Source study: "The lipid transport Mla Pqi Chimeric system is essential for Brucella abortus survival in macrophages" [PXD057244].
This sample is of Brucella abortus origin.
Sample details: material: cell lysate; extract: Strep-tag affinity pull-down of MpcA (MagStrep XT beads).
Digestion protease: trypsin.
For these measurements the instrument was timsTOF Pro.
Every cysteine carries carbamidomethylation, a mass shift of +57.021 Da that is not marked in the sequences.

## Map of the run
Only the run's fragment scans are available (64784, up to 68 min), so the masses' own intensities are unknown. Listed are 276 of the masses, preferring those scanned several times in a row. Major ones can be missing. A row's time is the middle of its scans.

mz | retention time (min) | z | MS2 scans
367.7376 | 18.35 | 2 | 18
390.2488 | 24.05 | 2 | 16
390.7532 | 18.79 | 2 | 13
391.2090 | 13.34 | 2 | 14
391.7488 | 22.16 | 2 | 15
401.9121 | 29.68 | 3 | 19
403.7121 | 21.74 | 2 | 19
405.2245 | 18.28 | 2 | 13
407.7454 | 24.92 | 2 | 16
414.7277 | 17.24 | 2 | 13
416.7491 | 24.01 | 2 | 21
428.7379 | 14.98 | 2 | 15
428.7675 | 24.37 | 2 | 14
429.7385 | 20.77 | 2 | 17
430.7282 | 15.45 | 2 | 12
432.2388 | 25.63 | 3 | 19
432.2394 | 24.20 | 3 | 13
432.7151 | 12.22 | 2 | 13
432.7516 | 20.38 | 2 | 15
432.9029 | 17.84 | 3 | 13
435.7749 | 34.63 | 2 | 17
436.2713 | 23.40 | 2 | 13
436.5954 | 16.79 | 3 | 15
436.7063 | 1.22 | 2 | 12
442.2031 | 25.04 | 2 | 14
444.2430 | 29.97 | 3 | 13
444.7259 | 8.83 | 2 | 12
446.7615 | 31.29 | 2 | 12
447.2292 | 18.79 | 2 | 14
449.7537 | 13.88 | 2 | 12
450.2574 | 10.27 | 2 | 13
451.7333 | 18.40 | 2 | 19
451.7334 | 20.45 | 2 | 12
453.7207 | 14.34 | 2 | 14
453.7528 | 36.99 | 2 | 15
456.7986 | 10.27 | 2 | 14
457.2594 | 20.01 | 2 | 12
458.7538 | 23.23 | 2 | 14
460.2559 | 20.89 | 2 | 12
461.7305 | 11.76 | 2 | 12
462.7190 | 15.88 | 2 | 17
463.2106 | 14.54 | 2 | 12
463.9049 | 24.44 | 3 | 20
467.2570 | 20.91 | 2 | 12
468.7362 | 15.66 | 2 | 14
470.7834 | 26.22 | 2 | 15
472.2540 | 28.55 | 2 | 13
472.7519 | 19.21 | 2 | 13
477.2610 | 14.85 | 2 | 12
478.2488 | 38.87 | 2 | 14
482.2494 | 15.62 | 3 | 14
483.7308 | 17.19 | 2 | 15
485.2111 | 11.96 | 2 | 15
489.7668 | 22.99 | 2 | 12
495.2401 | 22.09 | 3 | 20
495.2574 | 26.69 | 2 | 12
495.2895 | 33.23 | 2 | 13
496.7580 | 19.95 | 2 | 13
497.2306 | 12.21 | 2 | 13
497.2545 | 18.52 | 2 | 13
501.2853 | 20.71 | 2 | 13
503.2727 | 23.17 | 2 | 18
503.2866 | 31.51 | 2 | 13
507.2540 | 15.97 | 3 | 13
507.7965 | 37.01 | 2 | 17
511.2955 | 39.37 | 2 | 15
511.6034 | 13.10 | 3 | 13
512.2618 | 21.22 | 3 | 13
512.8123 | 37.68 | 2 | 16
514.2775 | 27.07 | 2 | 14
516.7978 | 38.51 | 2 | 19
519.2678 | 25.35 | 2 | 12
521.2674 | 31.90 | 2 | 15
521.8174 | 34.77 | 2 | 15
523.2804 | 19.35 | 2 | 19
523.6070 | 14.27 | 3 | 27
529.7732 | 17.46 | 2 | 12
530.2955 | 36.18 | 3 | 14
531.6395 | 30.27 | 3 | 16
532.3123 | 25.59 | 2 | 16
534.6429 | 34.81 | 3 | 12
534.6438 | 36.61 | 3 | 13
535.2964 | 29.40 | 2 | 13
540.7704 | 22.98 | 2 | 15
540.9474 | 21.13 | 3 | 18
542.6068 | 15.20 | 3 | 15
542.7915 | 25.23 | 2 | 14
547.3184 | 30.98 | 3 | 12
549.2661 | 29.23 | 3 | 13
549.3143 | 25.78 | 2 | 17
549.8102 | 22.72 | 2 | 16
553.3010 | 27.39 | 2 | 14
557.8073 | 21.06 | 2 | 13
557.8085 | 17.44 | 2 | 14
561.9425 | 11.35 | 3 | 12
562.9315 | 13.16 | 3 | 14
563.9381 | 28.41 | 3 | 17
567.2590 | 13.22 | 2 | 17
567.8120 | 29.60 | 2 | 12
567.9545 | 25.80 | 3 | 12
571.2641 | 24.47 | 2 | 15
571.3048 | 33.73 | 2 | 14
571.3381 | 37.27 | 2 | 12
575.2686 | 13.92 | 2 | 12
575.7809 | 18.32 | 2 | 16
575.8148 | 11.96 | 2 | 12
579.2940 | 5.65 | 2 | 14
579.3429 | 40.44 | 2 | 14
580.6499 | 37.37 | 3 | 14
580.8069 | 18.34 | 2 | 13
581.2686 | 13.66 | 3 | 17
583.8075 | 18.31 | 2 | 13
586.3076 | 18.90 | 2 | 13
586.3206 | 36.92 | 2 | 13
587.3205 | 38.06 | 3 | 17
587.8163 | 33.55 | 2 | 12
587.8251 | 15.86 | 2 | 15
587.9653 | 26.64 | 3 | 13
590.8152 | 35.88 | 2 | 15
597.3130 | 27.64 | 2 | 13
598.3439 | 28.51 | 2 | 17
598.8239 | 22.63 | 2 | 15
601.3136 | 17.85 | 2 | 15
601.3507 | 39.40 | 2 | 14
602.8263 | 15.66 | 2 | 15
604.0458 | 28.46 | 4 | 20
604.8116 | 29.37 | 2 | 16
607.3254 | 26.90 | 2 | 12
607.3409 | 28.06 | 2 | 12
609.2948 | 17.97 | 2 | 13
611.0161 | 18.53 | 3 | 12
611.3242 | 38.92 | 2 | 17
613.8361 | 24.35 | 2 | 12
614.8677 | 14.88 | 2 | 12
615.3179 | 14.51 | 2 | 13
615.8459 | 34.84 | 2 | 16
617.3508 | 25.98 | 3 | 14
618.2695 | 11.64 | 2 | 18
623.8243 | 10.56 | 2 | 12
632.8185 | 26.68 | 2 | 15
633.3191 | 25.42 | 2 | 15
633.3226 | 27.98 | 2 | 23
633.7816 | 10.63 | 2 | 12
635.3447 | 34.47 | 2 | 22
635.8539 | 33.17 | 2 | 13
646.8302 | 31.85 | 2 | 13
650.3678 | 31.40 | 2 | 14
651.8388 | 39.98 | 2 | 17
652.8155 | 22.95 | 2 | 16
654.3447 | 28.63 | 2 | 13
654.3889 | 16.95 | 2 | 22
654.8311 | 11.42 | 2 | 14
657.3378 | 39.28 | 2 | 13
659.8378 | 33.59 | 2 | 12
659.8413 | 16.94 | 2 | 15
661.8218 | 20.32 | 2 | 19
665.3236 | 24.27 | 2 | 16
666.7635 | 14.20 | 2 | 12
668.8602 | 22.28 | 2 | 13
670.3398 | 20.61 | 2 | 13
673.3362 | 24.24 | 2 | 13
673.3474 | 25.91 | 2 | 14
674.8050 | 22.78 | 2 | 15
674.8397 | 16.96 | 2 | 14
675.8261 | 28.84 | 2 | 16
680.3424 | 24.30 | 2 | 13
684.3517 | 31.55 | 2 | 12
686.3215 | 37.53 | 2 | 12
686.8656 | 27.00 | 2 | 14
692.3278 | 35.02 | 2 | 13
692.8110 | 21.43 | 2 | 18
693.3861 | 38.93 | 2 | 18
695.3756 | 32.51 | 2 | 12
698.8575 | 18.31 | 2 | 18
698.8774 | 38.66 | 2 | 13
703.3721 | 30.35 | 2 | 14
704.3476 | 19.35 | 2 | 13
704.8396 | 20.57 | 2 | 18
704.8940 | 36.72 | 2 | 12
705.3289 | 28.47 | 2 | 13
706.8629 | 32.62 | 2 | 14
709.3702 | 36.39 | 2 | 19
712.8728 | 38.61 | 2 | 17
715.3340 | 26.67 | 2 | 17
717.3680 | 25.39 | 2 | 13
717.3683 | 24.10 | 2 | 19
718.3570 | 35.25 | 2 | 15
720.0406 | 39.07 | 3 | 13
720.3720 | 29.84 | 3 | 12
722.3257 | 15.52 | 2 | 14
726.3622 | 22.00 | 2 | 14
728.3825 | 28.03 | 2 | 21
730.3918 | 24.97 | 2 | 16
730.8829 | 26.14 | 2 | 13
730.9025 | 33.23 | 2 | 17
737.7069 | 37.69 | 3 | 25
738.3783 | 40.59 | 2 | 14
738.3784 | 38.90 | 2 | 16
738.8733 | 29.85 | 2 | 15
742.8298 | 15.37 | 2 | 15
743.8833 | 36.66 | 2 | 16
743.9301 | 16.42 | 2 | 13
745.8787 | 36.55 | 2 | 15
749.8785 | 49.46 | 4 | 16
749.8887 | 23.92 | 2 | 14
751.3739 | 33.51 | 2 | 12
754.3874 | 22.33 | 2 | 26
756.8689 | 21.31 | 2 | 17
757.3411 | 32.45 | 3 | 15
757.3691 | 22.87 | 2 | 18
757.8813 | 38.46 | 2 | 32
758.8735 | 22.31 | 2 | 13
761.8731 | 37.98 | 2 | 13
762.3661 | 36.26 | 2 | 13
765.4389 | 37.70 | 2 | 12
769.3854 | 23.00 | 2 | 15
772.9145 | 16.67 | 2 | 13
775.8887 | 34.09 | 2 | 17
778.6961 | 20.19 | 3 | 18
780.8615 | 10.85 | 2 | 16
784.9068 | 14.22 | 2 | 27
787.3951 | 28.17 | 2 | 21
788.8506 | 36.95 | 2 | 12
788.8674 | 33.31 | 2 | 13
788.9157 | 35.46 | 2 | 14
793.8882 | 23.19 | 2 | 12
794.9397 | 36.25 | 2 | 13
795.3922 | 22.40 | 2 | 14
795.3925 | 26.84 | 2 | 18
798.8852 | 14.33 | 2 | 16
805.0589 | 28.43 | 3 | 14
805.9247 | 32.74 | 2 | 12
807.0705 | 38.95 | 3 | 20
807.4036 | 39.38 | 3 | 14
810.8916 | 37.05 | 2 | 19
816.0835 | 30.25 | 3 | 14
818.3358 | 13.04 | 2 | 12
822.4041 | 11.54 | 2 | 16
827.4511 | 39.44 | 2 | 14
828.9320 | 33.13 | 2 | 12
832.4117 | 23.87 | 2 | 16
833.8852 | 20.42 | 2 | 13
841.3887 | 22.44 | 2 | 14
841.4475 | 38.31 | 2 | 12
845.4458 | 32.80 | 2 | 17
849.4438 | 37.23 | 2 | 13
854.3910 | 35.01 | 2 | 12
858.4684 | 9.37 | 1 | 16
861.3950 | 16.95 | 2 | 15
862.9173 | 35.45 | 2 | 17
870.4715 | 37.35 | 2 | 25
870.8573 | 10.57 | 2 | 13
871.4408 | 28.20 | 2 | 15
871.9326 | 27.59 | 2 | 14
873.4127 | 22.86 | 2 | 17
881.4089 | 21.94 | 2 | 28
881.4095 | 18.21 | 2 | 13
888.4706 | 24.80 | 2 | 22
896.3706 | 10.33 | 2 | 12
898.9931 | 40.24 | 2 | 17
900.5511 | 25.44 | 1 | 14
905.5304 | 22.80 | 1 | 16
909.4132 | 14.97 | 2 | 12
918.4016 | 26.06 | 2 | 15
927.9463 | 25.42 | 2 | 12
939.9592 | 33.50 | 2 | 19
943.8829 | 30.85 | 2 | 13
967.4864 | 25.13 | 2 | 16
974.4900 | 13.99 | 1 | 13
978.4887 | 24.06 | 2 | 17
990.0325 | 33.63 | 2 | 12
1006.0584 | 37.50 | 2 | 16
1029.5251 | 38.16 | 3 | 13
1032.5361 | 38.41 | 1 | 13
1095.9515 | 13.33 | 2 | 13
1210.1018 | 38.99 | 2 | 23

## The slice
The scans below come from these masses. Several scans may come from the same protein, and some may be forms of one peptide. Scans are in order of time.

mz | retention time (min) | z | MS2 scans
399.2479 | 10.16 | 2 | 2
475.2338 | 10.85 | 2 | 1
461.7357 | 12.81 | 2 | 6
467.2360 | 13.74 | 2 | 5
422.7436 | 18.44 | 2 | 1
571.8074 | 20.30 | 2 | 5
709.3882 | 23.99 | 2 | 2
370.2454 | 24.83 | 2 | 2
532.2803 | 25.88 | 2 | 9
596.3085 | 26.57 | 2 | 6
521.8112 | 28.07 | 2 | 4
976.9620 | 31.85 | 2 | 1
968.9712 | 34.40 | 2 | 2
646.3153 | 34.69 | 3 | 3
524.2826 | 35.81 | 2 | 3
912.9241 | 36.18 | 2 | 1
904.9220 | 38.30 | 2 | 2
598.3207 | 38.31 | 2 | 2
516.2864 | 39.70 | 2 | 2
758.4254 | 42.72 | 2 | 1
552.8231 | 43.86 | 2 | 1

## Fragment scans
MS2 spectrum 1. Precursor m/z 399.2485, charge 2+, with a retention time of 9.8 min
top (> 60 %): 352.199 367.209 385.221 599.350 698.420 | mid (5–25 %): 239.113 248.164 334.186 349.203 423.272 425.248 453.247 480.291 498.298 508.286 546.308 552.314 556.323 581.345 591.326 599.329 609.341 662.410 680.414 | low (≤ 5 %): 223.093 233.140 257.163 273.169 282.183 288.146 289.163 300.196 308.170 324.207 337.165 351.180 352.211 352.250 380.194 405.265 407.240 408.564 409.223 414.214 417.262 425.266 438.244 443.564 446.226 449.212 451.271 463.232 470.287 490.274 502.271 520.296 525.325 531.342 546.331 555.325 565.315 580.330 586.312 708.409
Annotation:
internal-HT: 239.113
y2: 248.164
b3-H2O: 282.183
b3: 300.196
internal-TLH-H2O: 334.186
internal-TLH: 352.199
y3-H2O: 367.209
y3: 385.221
internal-TLHT: 453.247
y4-H2O: 480.291
y4: 498.298
y5-H2O: 581.345
y5: 599.350
y6-H2O: 680.414
y6: 698.420
What it could be:
- VVTLHTK: 98%

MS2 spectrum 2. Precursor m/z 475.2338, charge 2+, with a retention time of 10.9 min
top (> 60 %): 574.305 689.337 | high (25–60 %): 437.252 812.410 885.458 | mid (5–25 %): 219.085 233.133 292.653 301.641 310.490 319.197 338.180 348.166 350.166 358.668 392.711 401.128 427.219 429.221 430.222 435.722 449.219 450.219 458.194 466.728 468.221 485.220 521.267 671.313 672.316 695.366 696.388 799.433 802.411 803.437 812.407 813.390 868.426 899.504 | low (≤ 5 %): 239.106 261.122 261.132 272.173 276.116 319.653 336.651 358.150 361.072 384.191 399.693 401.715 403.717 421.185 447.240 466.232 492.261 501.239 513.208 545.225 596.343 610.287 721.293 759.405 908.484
Annotation:
a2: 233.133
b2: 261.122
y5-NH3²⁺: 336.651
y2: 338.180
b3-H2O: 358.150
y6-H2O²⁺: 392.711
y6²⁺: 401.715
y3: 437.252
prec-H2O²⁺: 466.232
b4: 513.208
y4: 574.305
y5-H2O: 671.313
y5-NH3: 672.316
y5: 689.337
y6: 802.411
What it could be:
- M[Oxidation]IDHVYR: 99%

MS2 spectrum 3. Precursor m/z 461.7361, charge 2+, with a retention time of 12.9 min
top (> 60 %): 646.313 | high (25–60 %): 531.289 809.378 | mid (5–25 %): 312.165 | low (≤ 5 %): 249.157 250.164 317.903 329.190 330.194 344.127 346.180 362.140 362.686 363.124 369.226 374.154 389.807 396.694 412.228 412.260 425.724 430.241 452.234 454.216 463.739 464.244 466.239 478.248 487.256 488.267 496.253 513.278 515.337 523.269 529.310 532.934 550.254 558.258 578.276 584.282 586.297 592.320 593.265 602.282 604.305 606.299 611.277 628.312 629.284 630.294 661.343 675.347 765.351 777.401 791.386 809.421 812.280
Annotation:
a2: 249.157
y3-NH3: 312.165
y3: 329.190
y4-H2O: 412.228
y4: 430.241
y5-H2O: 513.278
y5: 531.289
y6-H2O: 628.312
y6-NH3: 629.284
y6: 646.313
y7: 809.378
What it could be:
- IYDTTPGR: 99%

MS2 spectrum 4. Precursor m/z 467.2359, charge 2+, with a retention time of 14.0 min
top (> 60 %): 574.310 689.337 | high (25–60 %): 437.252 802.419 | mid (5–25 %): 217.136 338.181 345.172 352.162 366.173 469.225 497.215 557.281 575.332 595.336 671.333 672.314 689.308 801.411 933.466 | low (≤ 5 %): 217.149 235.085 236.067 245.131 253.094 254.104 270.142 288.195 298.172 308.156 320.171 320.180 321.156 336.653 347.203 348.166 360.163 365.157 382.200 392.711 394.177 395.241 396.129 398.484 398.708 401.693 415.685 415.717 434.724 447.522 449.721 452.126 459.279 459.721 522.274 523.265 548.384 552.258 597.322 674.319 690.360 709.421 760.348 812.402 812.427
Compared with scan 2, the neutral mass is about 16.00 Da lighter. Recurring here: that scan's y2, y3, y4, y5 and y6. Moved by the same mass: scan 2's b2 to 245.131, b4 to 497.215.
Annotation:
a2: 217.136
b2: 245.131
internal-DH: 253.094
y2-H2O: 320.171
y2-NH3: 321.156
y5-NH3²⁺: 336.653
y2: 338.181
y5²⁺: 345.172
internal-DHV: 352.162
b3: 360.163
y6-H2O²⁺: 392.711
y3: 437.252
a4: 469.225
b4: 497.215
y4-NH3: 557.281
y4: 574.310
y5-H2O: 671.333
y5-NH3: 672.314
y5: 689.337
y6: 802.419
prec: 933.466
What it could be:
- MIDHVYR: 99%

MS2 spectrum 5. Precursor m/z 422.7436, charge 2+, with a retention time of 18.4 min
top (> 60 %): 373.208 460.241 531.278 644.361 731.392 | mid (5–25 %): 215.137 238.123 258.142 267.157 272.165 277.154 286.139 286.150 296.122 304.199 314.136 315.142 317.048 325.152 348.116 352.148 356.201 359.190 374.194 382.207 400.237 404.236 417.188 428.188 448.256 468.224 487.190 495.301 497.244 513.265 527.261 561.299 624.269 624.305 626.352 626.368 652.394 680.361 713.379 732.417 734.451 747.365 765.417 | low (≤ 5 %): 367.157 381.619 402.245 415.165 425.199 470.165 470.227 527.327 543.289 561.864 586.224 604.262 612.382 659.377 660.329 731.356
Annotation:
y2-H2O: 258.142
internal-SPE-H2O: 296.122
internal-SPE: 314.136
internal-SIAS: 359.190
y3: 373.208
y4: 460.241
y5-H2O: 513.265
y5: 531.278
y6-H2O: 626.352
y6: 644.361
b7-H2O: 680.361
y7-H2O: 713.379
y7: 731.392
What it could be:
- ISIASPEK: 99%

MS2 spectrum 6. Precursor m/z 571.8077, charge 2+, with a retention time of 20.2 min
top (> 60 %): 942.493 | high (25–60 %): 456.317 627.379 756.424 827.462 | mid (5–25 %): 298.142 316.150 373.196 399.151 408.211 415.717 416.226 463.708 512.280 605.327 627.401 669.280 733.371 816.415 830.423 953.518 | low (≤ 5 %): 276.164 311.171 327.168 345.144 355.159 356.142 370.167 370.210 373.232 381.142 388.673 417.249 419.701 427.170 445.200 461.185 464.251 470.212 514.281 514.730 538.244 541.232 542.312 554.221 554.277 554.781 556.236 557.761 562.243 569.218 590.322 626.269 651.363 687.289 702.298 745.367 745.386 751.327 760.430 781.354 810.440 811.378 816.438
Annotation:
b3-H2O: 298.142
internal-NPV: 311.171
b3: 316.150
y4: 456.317
y10-H2O²⁺: 512.280
y6: 627.379
b7-H2O: 669.280
b7: 687.289
y7: 756.424
y8-NH3: 810.440
y8: 827.462
y9: 942.493
What it could be:
- TVDAEGNPVLK: 99%

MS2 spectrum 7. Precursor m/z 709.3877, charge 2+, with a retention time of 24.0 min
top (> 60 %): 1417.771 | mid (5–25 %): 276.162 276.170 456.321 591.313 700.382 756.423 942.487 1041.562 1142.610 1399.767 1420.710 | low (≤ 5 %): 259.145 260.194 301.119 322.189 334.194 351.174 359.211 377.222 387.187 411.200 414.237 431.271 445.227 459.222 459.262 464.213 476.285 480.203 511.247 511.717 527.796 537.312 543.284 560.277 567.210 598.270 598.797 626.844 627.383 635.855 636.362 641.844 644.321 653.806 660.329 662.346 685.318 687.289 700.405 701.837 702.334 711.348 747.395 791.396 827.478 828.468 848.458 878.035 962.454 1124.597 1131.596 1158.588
Compared with scan 6, the neutral mass is about 275.16 Da heavier. Shared peaks include scan 6's y4, y6, y7, y8 and y9. Moved by the same mass: scan 6's b3 to 591.313 (b5 here), b7 to 962.454 (b9 here).
Annotation:
b2-NH3: 259.145
y2: 260.194
b2: 276.170
b3-H2O: 359.211
b3: 377.222
internal-TVDA: 387.187
y8²⁺: 414.237
y4: 456.321
b4-NH3: 459.262
b4: 476.285
b5: 591.313
y12-H2O²⁺: 626.844
y6: 627.383
y12²⁺: 635.855
y12²⁺ 13C: 636.362
b6: 662.346
prec-H2O²⁺: 700.382
y7: 756.423
b7: 791.396
y8: 827.478
y9: 942.487
b9: 962.454
y10: 1041.562
y11-H2O: 1124.597
y11: 1142.610
b11: 1158.588
prec: 1417.771
What it could be:
- FKTVDAEGNPVLK: 99%

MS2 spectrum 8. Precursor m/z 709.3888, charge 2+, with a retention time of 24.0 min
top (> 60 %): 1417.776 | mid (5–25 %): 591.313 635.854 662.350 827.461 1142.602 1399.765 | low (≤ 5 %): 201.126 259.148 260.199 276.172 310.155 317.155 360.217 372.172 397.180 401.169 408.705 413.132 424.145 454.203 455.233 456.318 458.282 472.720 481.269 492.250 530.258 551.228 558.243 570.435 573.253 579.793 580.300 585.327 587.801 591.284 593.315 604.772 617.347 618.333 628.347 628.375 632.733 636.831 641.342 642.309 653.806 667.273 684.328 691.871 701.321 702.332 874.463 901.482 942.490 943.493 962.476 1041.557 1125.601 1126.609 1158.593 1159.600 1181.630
The same precursor as scan 7 and at about the same time. Recurring here: that scan's b6, y2, y4, y8, y9, y10, y11 and y12²⁺.
Annotation:
b2-NH3: 259.148
y2: 260.199
b2: 276.172
y4: 456.318
b10²⁺: 530.258
b11²⁺: 579.793
b11²⁺ 13C: 580.300
b5: 591.313
y12²⁺: 635.854
b6: 662.350
y8: 827.461
y9: 942.490
y9 13C: 943.493
y10: 1041.557
y11: 1142.602
prec: 1417.776
What it could be:
- FKTVDAEGNPVLK: 99%

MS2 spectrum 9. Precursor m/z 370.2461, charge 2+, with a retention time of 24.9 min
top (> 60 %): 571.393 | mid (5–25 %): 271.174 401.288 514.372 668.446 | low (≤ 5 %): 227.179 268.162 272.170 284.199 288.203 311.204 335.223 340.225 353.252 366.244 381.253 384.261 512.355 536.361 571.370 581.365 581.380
Annotation:
y2-NH3: 271.174
internal-GII: 284.199
y2: 288.203
internal-PGII: 381.253
y3-NH3: 384.261
y3: 401.288
y4: 514.372
y5: 571.393
y6: 668.446
What it could be:
- APGIIIR: 99%

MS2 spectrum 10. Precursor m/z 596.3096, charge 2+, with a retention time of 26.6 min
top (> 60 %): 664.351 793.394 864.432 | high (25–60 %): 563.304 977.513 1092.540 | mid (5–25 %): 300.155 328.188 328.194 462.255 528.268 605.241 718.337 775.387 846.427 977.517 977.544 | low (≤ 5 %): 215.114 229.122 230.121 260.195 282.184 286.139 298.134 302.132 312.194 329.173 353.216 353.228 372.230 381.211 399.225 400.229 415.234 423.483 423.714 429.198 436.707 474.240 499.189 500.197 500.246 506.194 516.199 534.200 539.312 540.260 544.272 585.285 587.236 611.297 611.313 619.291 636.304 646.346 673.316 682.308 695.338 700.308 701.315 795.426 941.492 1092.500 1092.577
Annotation:
y2: 260.195
internal-DLA: 300.155
internal-AET: 302.132
b3: 328.188
b4-H2O: 381.211
b4: 399.225
y8-H2O²⁺: 423.714
internal-DLAE: 429.198
y4: 462.255
b5: 528.268
y5: 563.304
b6-H2O: 611.297
y6-H2O: 646.346
y6: 664.351
y7-H2O: 775.387
y7: 793.394
y8-H2O: 846.427
y8: 864.432
y9: 977.513
y10: 1092.540
What it could be:
- VDLAETTSDLK: 99%

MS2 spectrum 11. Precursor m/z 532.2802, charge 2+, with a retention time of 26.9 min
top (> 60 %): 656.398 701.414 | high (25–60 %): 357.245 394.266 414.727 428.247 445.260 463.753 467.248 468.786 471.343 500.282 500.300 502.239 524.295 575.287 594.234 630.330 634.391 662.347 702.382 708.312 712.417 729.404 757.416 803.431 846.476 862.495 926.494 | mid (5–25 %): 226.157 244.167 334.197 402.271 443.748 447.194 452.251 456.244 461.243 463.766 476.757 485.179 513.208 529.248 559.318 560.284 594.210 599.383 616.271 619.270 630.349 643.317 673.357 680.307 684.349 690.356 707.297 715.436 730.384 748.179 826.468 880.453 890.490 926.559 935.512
Annotation:
y2-H2O: 226.157
y2: 244.167
y3: 357.245
prec-CH4SO²⁺: 500.282
b5: 594.234
y5: 599.383
b6-CH4SO: 643.317
y6: 656.398
b6: 707.297
y7: 803.431
What it could be:
- M[Oxidation]IM[Oxidation]GELLPK: 99%

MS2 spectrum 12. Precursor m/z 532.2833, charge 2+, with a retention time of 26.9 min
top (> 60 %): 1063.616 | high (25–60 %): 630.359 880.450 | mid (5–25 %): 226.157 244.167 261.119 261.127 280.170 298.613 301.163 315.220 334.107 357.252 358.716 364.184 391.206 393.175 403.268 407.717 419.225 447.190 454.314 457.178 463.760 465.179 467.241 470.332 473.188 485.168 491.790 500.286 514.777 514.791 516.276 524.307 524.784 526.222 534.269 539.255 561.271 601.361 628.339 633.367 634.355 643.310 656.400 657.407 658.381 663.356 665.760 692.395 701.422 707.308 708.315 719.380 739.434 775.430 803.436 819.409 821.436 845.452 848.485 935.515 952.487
The same precursor as scan 11 and at about the same time. Recurring here: scan 11's b6, y2, y3, y6 and y7.
Annotation:
y2-H2O: 226.157
y2: 244.167
b2: 261.127
y3: 357.252
b4: 465.179
y4: 470.332
b6-CH4SO: 643.310
y6: 656.400
b6: 707.308
y7-CH4SO: 739.434
y7: 803.436
What it could be:
- M[Oxidation]IM[Oxidation]GELLPK: 90%

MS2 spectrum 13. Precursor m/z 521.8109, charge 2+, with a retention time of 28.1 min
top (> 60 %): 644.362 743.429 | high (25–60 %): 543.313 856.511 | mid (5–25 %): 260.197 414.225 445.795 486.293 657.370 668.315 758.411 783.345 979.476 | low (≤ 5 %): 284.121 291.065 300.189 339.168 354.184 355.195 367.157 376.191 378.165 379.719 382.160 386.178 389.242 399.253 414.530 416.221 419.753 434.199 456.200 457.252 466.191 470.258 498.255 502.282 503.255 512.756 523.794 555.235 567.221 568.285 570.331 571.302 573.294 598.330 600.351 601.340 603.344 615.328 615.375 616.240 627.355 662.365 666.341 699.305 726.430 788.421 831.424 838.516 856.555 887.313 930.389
Annotation:
y2: 260.197
b3: 300.189
internal-VTGP: 355.195
y3: 389.242
y8-H2O²⁺: 419.753
y4: 486.293
y5: 543.313
y6: 644.362
y7: 743.429
y8-H2O: 838.516
y8: 856.511
What it could be:
- SVIVTGPELK: 99%

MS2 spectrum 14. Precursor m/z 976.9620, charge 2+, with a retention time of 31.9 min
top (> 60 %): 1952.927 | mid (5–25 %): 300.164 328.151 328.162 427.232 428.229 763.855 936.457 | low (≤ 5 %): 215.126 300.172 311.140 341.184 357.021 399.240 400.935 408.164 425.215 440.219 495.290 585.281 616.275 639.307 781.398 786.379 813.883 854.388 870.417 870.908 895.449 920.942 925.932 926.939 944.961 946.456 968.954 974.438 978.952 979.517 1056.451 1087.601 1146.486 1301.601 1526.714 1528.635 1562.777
Annotation:
a3: 300.164
b3-NH3: 311.140
b3: 328.162
a4: 399.240
b4: 427.232
y12²⁺: 763.855
b7: 786.379
y14²⁺: 870.417
b11: 1301.601
y12: 1526.714
prec: 1952.927
What it could be:
- NVNVPFDICNQEM[Oxidation]TKK: 90%

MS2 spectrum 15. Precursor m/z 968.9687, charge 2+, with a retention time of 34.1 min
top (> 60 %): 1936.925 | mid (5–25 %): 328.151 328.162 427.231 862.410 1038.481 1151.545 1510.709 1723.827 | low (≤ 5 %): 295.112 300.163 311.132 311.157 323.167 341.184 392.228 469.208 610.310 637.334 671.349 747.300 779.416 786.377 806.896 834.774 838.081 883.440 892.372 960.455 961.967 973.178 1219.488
Against scan 14, this peptide measures about 15.99 Da lighter. Recurring here: scan 14's b3, b4 and b7. Moved by the same mass, divided by the ion's charge: that scan's y12 to 1510.709, y14²⁺ to 862.410.
Annotation:
a3: 300.163
b3-NH3: 311.132
b3: 328.162
b4: 427.231
b6: 671.349
b7: 786.377
y14²⁺: 862.410
prec-NH3²⁺: 960.455
y8: 1038.481
y9: 1151.545
y12: 1510.709
y14: 1723.827
prec: 1936.925
What it could be:
- NVNVPFDICNQEMTKK: 90%

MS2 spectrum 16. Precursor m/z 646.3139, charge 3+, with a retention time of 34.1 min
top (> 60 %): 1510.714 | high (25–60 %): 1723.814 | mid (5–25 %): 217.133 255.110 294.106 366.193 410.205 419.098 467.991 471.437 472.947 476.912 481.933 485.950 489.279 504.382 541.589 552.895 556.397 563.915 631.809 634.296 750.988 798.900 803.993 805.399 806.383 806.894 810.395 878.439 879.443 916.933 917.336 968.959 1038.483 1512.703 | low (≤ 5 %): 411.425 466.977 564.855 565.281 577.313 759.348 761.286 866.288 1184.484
The same neutral mass as scan 15, in a different charge state and at about the same time. Shared peaks include scan 15's y8, y12 and y14.
Annotation:
b4-NH3: 410.205
y4-H2O: 489.279
y13²⁺: 805.399
y7: 878.439
y7 13C: 879.443
y8: 1038.483
y12: 1510.714
y14: 1723.814
What it could be:
- NVNVPFDICNQEMTKK: 90%

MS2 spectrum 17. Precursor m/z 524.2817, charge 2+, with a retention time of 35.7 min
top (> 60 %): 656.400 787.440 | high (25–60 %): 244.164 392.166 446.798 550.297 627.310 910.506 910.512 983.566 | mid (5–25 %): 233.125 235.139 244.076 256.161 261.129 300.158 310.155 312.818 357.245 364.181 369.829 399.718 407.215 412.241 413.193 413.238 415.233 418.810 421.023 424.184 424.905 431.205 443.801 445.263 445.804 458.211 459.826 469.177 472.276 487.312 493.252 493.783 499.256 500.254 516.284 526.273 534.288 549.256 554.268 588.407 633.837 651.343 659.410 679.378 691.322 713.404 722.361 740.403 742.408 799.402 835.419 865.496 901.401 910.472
Relative to scan 11, the neutral mass is about 16.00 Da lighter. The peaks in common include that scan's y2, y3 and y6. Moved by the same mass: scan 11's y7 to 787.440.
Annotation:
y2: 244.164
b2: 261.129
internal-GEL: 300.158
y3: 357.245
b3: 392.166
internal-GELL: 413.238
y6: 656.400
b6: 691.322
b7-CH4SO: 740.403
y7: 787.440
What it could be:
- M[Oxidation]IMGELLPK: 98%

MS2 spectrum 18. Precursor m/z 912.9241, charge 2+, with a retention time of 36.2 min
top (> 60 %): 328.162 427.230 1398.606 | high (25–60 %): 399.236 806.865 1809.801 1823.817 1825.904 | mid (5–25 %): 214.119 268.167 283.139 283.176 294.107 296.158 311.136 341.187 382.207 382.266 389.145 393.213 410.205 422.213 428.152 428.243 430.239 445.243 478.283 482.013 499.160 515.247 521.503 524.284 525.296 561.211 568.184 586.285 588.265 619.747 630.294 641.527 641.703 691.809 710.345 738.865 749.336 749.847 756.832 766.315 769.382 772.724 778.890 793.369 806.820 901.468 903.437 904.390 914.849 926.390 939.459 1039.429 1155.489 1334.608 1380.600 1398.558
Relative to scan 15, this peptide measures about 112.09 Da lighter. Recurring here: scan 15's b3 and b4. Shifted by that mass: scan 15's y12 to 1398.606 (y11 here).
Annotation:
b2: 214.119
b3-NH3: 311.136
b3: 328.162
a4: 399.236
b4-NH3: 410.205
b4: 427.230
b5: 524.284
y12²⁺: 749.336
y11-CH4SO: 1334.608
y11-H2O: 1380.600
y11: 1398.606
What it could be:
- NVNVPFDICNQEM[Oxidation]TK: 90%

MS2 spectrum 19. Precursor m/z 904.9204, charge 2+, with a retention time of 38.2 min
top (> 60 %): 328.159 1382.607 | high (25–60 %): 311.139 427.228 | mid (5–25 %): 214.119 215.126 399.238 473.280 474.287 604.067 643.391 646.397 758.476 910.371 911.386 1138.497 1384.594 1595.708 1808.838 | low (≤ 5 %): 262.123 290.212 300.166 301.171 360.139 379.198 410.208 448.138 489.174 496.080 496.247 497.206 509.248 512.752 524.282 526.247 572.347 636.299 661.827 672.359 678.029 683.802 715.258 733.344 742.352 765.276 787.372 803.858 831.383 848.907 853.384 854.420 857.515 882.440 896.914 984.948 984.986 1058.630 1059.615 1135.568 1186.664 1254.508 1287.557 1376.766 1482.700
Against scan 18, this peptide measures about 16.01 Da lighter. Recurring here: scan 18's b2, b3, b4 and b5. Moved by the same mass: scan 18's y11 to 1382.607.
Annotation:
b2: 214.119
a3: 300.166
b3-NH3: 311.139
b3: 328.159
y3: 379.198
b4-NH3: 410.208
b4: 427.228
b5: 524.282
y5: 636.299
b8-NH3: 882.440
y7: 910.371
y9: 1138.497
y11: 1382.607
y13: 1595.708
What it could be:
- NVNVPFDICNQEMTK: 99%

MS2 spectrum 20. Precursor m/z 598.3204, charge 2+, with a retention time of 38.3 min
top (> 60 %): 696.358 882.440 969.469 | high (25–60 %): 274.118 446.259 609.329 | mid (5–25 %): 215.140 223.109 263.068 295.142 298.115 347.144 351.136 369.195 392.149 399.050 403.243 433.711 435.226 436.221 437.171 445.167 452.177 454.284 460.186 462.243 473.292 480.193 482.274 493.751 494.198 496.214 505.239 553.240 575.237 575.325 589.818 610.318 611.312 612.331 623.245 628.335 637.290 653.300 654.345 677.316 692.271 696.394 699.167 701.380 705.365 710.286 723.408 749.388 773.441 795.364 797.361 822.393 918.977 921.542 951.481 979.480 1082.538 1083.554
Annotation:
internal-SYGE: 437.171
y4: 446.259
b4-H2O: 482.274
prec-NH3²⁺: 589.818
y5: 609.329
y6: 696.358
y7: 882.440
y8: 969.469
y9: 1082.538
What it could be:
- ILSWSYGEIK: 99%

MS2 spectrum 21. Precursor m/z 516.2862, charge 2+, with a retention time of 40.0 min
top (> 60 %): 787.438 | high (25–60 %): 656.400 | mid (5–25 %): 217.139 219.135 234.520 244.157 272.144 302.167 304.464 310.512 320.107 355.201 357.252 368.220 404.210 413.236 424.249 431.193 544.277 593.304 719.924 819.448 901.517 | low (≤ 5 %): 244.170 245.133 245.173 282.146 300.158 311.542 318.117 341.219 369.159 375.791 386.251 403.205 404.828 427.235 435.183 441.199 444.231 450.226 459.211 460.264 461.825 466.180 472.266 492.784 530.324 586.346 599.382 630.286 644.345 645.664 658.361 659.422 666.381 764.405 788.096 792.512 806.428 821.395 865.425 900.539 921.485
Relative to scan 17, the neutral mass is about 15.99 Da lighter. Shared peaks include scan 17's y2, y3, y6 and y7. Moved by the same mass: scan 17's b2 to 245.133.
Annotation:
a2: 217.139
y2: 244.170
b2: 245.133
internal-GEL-H2O: 282.146
internal-GEL: 300.158
internal-MGE: 318.117
y3: 357.252
y5: 599.382
y6: 656.400
y7: 787.438
y8: 900.539
What it could be:
- MIMGELLPK: 99%

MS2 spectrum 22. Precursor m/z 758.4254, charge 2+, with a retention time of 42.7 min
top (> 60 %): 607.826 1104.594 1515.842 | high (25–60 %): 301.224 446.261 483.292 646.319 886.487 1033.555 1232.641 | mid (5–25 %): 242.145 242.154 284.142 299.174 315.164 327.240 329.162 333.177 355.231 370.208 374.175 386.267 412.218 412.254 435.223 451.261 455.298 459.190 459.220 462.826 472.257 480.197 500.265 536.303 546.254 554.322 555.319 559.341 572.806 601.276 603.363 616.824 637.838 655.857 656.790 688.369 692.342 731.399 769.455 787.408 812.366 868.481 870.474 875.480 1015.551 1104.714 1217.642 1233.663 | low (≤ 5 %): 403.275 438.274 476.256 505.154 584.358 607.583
Annotation:
y3-H2O: 315.164
y3: 333.177
internal-GIQA: 370.208
b4: 412.254
y4: 446.261
a5: 455.298
b5: 483.292
y5: 559.341
y11-H2O²⁺: 607.826
y11²⁺: 616.824
y8-H2O: 868.481
y8: 886.487
y9-H2O: 1015.551
y9: 1033.555
y10: 1104.594
y11: 1232.641
prec: 1515.842
What it could be:
- LGIQAFEPTLIEGK: 99%

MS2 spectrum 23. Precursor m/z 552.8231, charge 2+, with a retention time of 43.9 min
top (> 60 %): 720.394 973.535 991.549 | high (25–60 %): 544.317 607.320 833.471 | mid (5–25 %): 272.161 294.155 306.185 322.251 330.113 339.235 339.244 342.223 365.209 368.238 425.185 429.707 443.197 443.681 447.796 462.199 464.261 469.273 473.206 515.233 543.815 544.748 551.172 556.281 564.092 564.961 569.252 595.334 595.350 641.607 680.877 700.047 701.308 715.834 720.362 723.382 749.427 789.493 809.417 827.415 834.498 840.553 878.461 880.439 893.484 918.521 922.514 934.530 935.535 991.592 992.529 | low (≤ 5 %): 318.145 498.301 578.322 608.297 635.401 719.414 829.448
Annotation:
b3: 272.161
prec-H2O²⁺: 543.815
prec-NH3²⁺: 544.317
b6-H2O: 595.350
y5: 607.320
y6: 720.394
y7: 833.471
y8: 934.530
y9-H2O: 973.535
y9: 991.549
What it could be:
- IGTLLDMTLK: 99%

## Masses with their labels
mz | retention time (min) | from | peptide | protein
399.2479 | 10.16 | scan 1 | VVTLHTK | rpoC
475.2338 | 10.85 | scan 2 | M[Oxidation]IDHVYR | rpoC
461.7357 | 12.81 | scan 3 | IYDTTPGR | rpoC
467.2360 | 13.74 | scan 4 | MIDHVYR | rpoC
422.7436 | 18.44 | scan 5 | ISIASPEK | rpoC
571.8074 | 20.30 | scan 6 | TVDAEGNPVLK | rpoC
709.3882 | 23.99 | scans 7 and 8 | FKTVDAEGNPVLK | rpoC
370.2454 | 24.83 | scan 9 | APGIIIR | rpoC
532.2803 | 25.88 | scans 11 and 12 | M[Oxidation]IM[Oxidation]GELLPK | rpoC
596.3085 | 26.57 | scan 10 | VDLAETTSDLK | rpoC
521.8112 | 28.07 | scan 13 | SVIVTGPELK | rpoC
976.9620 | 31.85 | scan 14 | NVNVPFDICNQEM[Oxidation]TKK | rpoC
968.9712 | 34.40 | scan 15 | NVNVPFDICNQEMTKK | rpoC
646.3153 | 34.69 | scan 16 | NVNVPFDICNQEMTKK | rpoC
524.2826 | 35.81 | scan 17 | M[Oxidation]IMGELLPK | rpoC
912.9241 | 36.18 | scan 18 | NVNVPFDICNQEM[Oxidation]TK | rpoC
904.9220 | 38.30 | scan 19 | NVNVPFDICNQEMTK | rpoC
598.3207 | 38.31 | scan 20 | ILSWSYGEIK | rpoC
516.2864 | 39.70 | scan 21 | MIMGELLPK | rpoC
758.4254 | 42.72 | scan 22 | LGIQAFEPTLIEGK | rpoC
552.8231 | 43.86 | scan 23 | IGTLLDMTLK | rpoC

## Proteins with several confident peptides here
- Scans 1, 2, 3, 4, 5, 6, 7, 8, 9, 10, 11, 12, 13, 14, 15, 16, 17, 18, 19, 20, 21, 22 and 23: 15 peptides of DNA-directed RNA polymerase subunit beta' (rpoC, Q57CP9). These scans cover residues 23-40, 125-134, 205-215, 289-295, 355-364, 434-447, 543-549, 554-599 and 604-610 of its 1400 residues.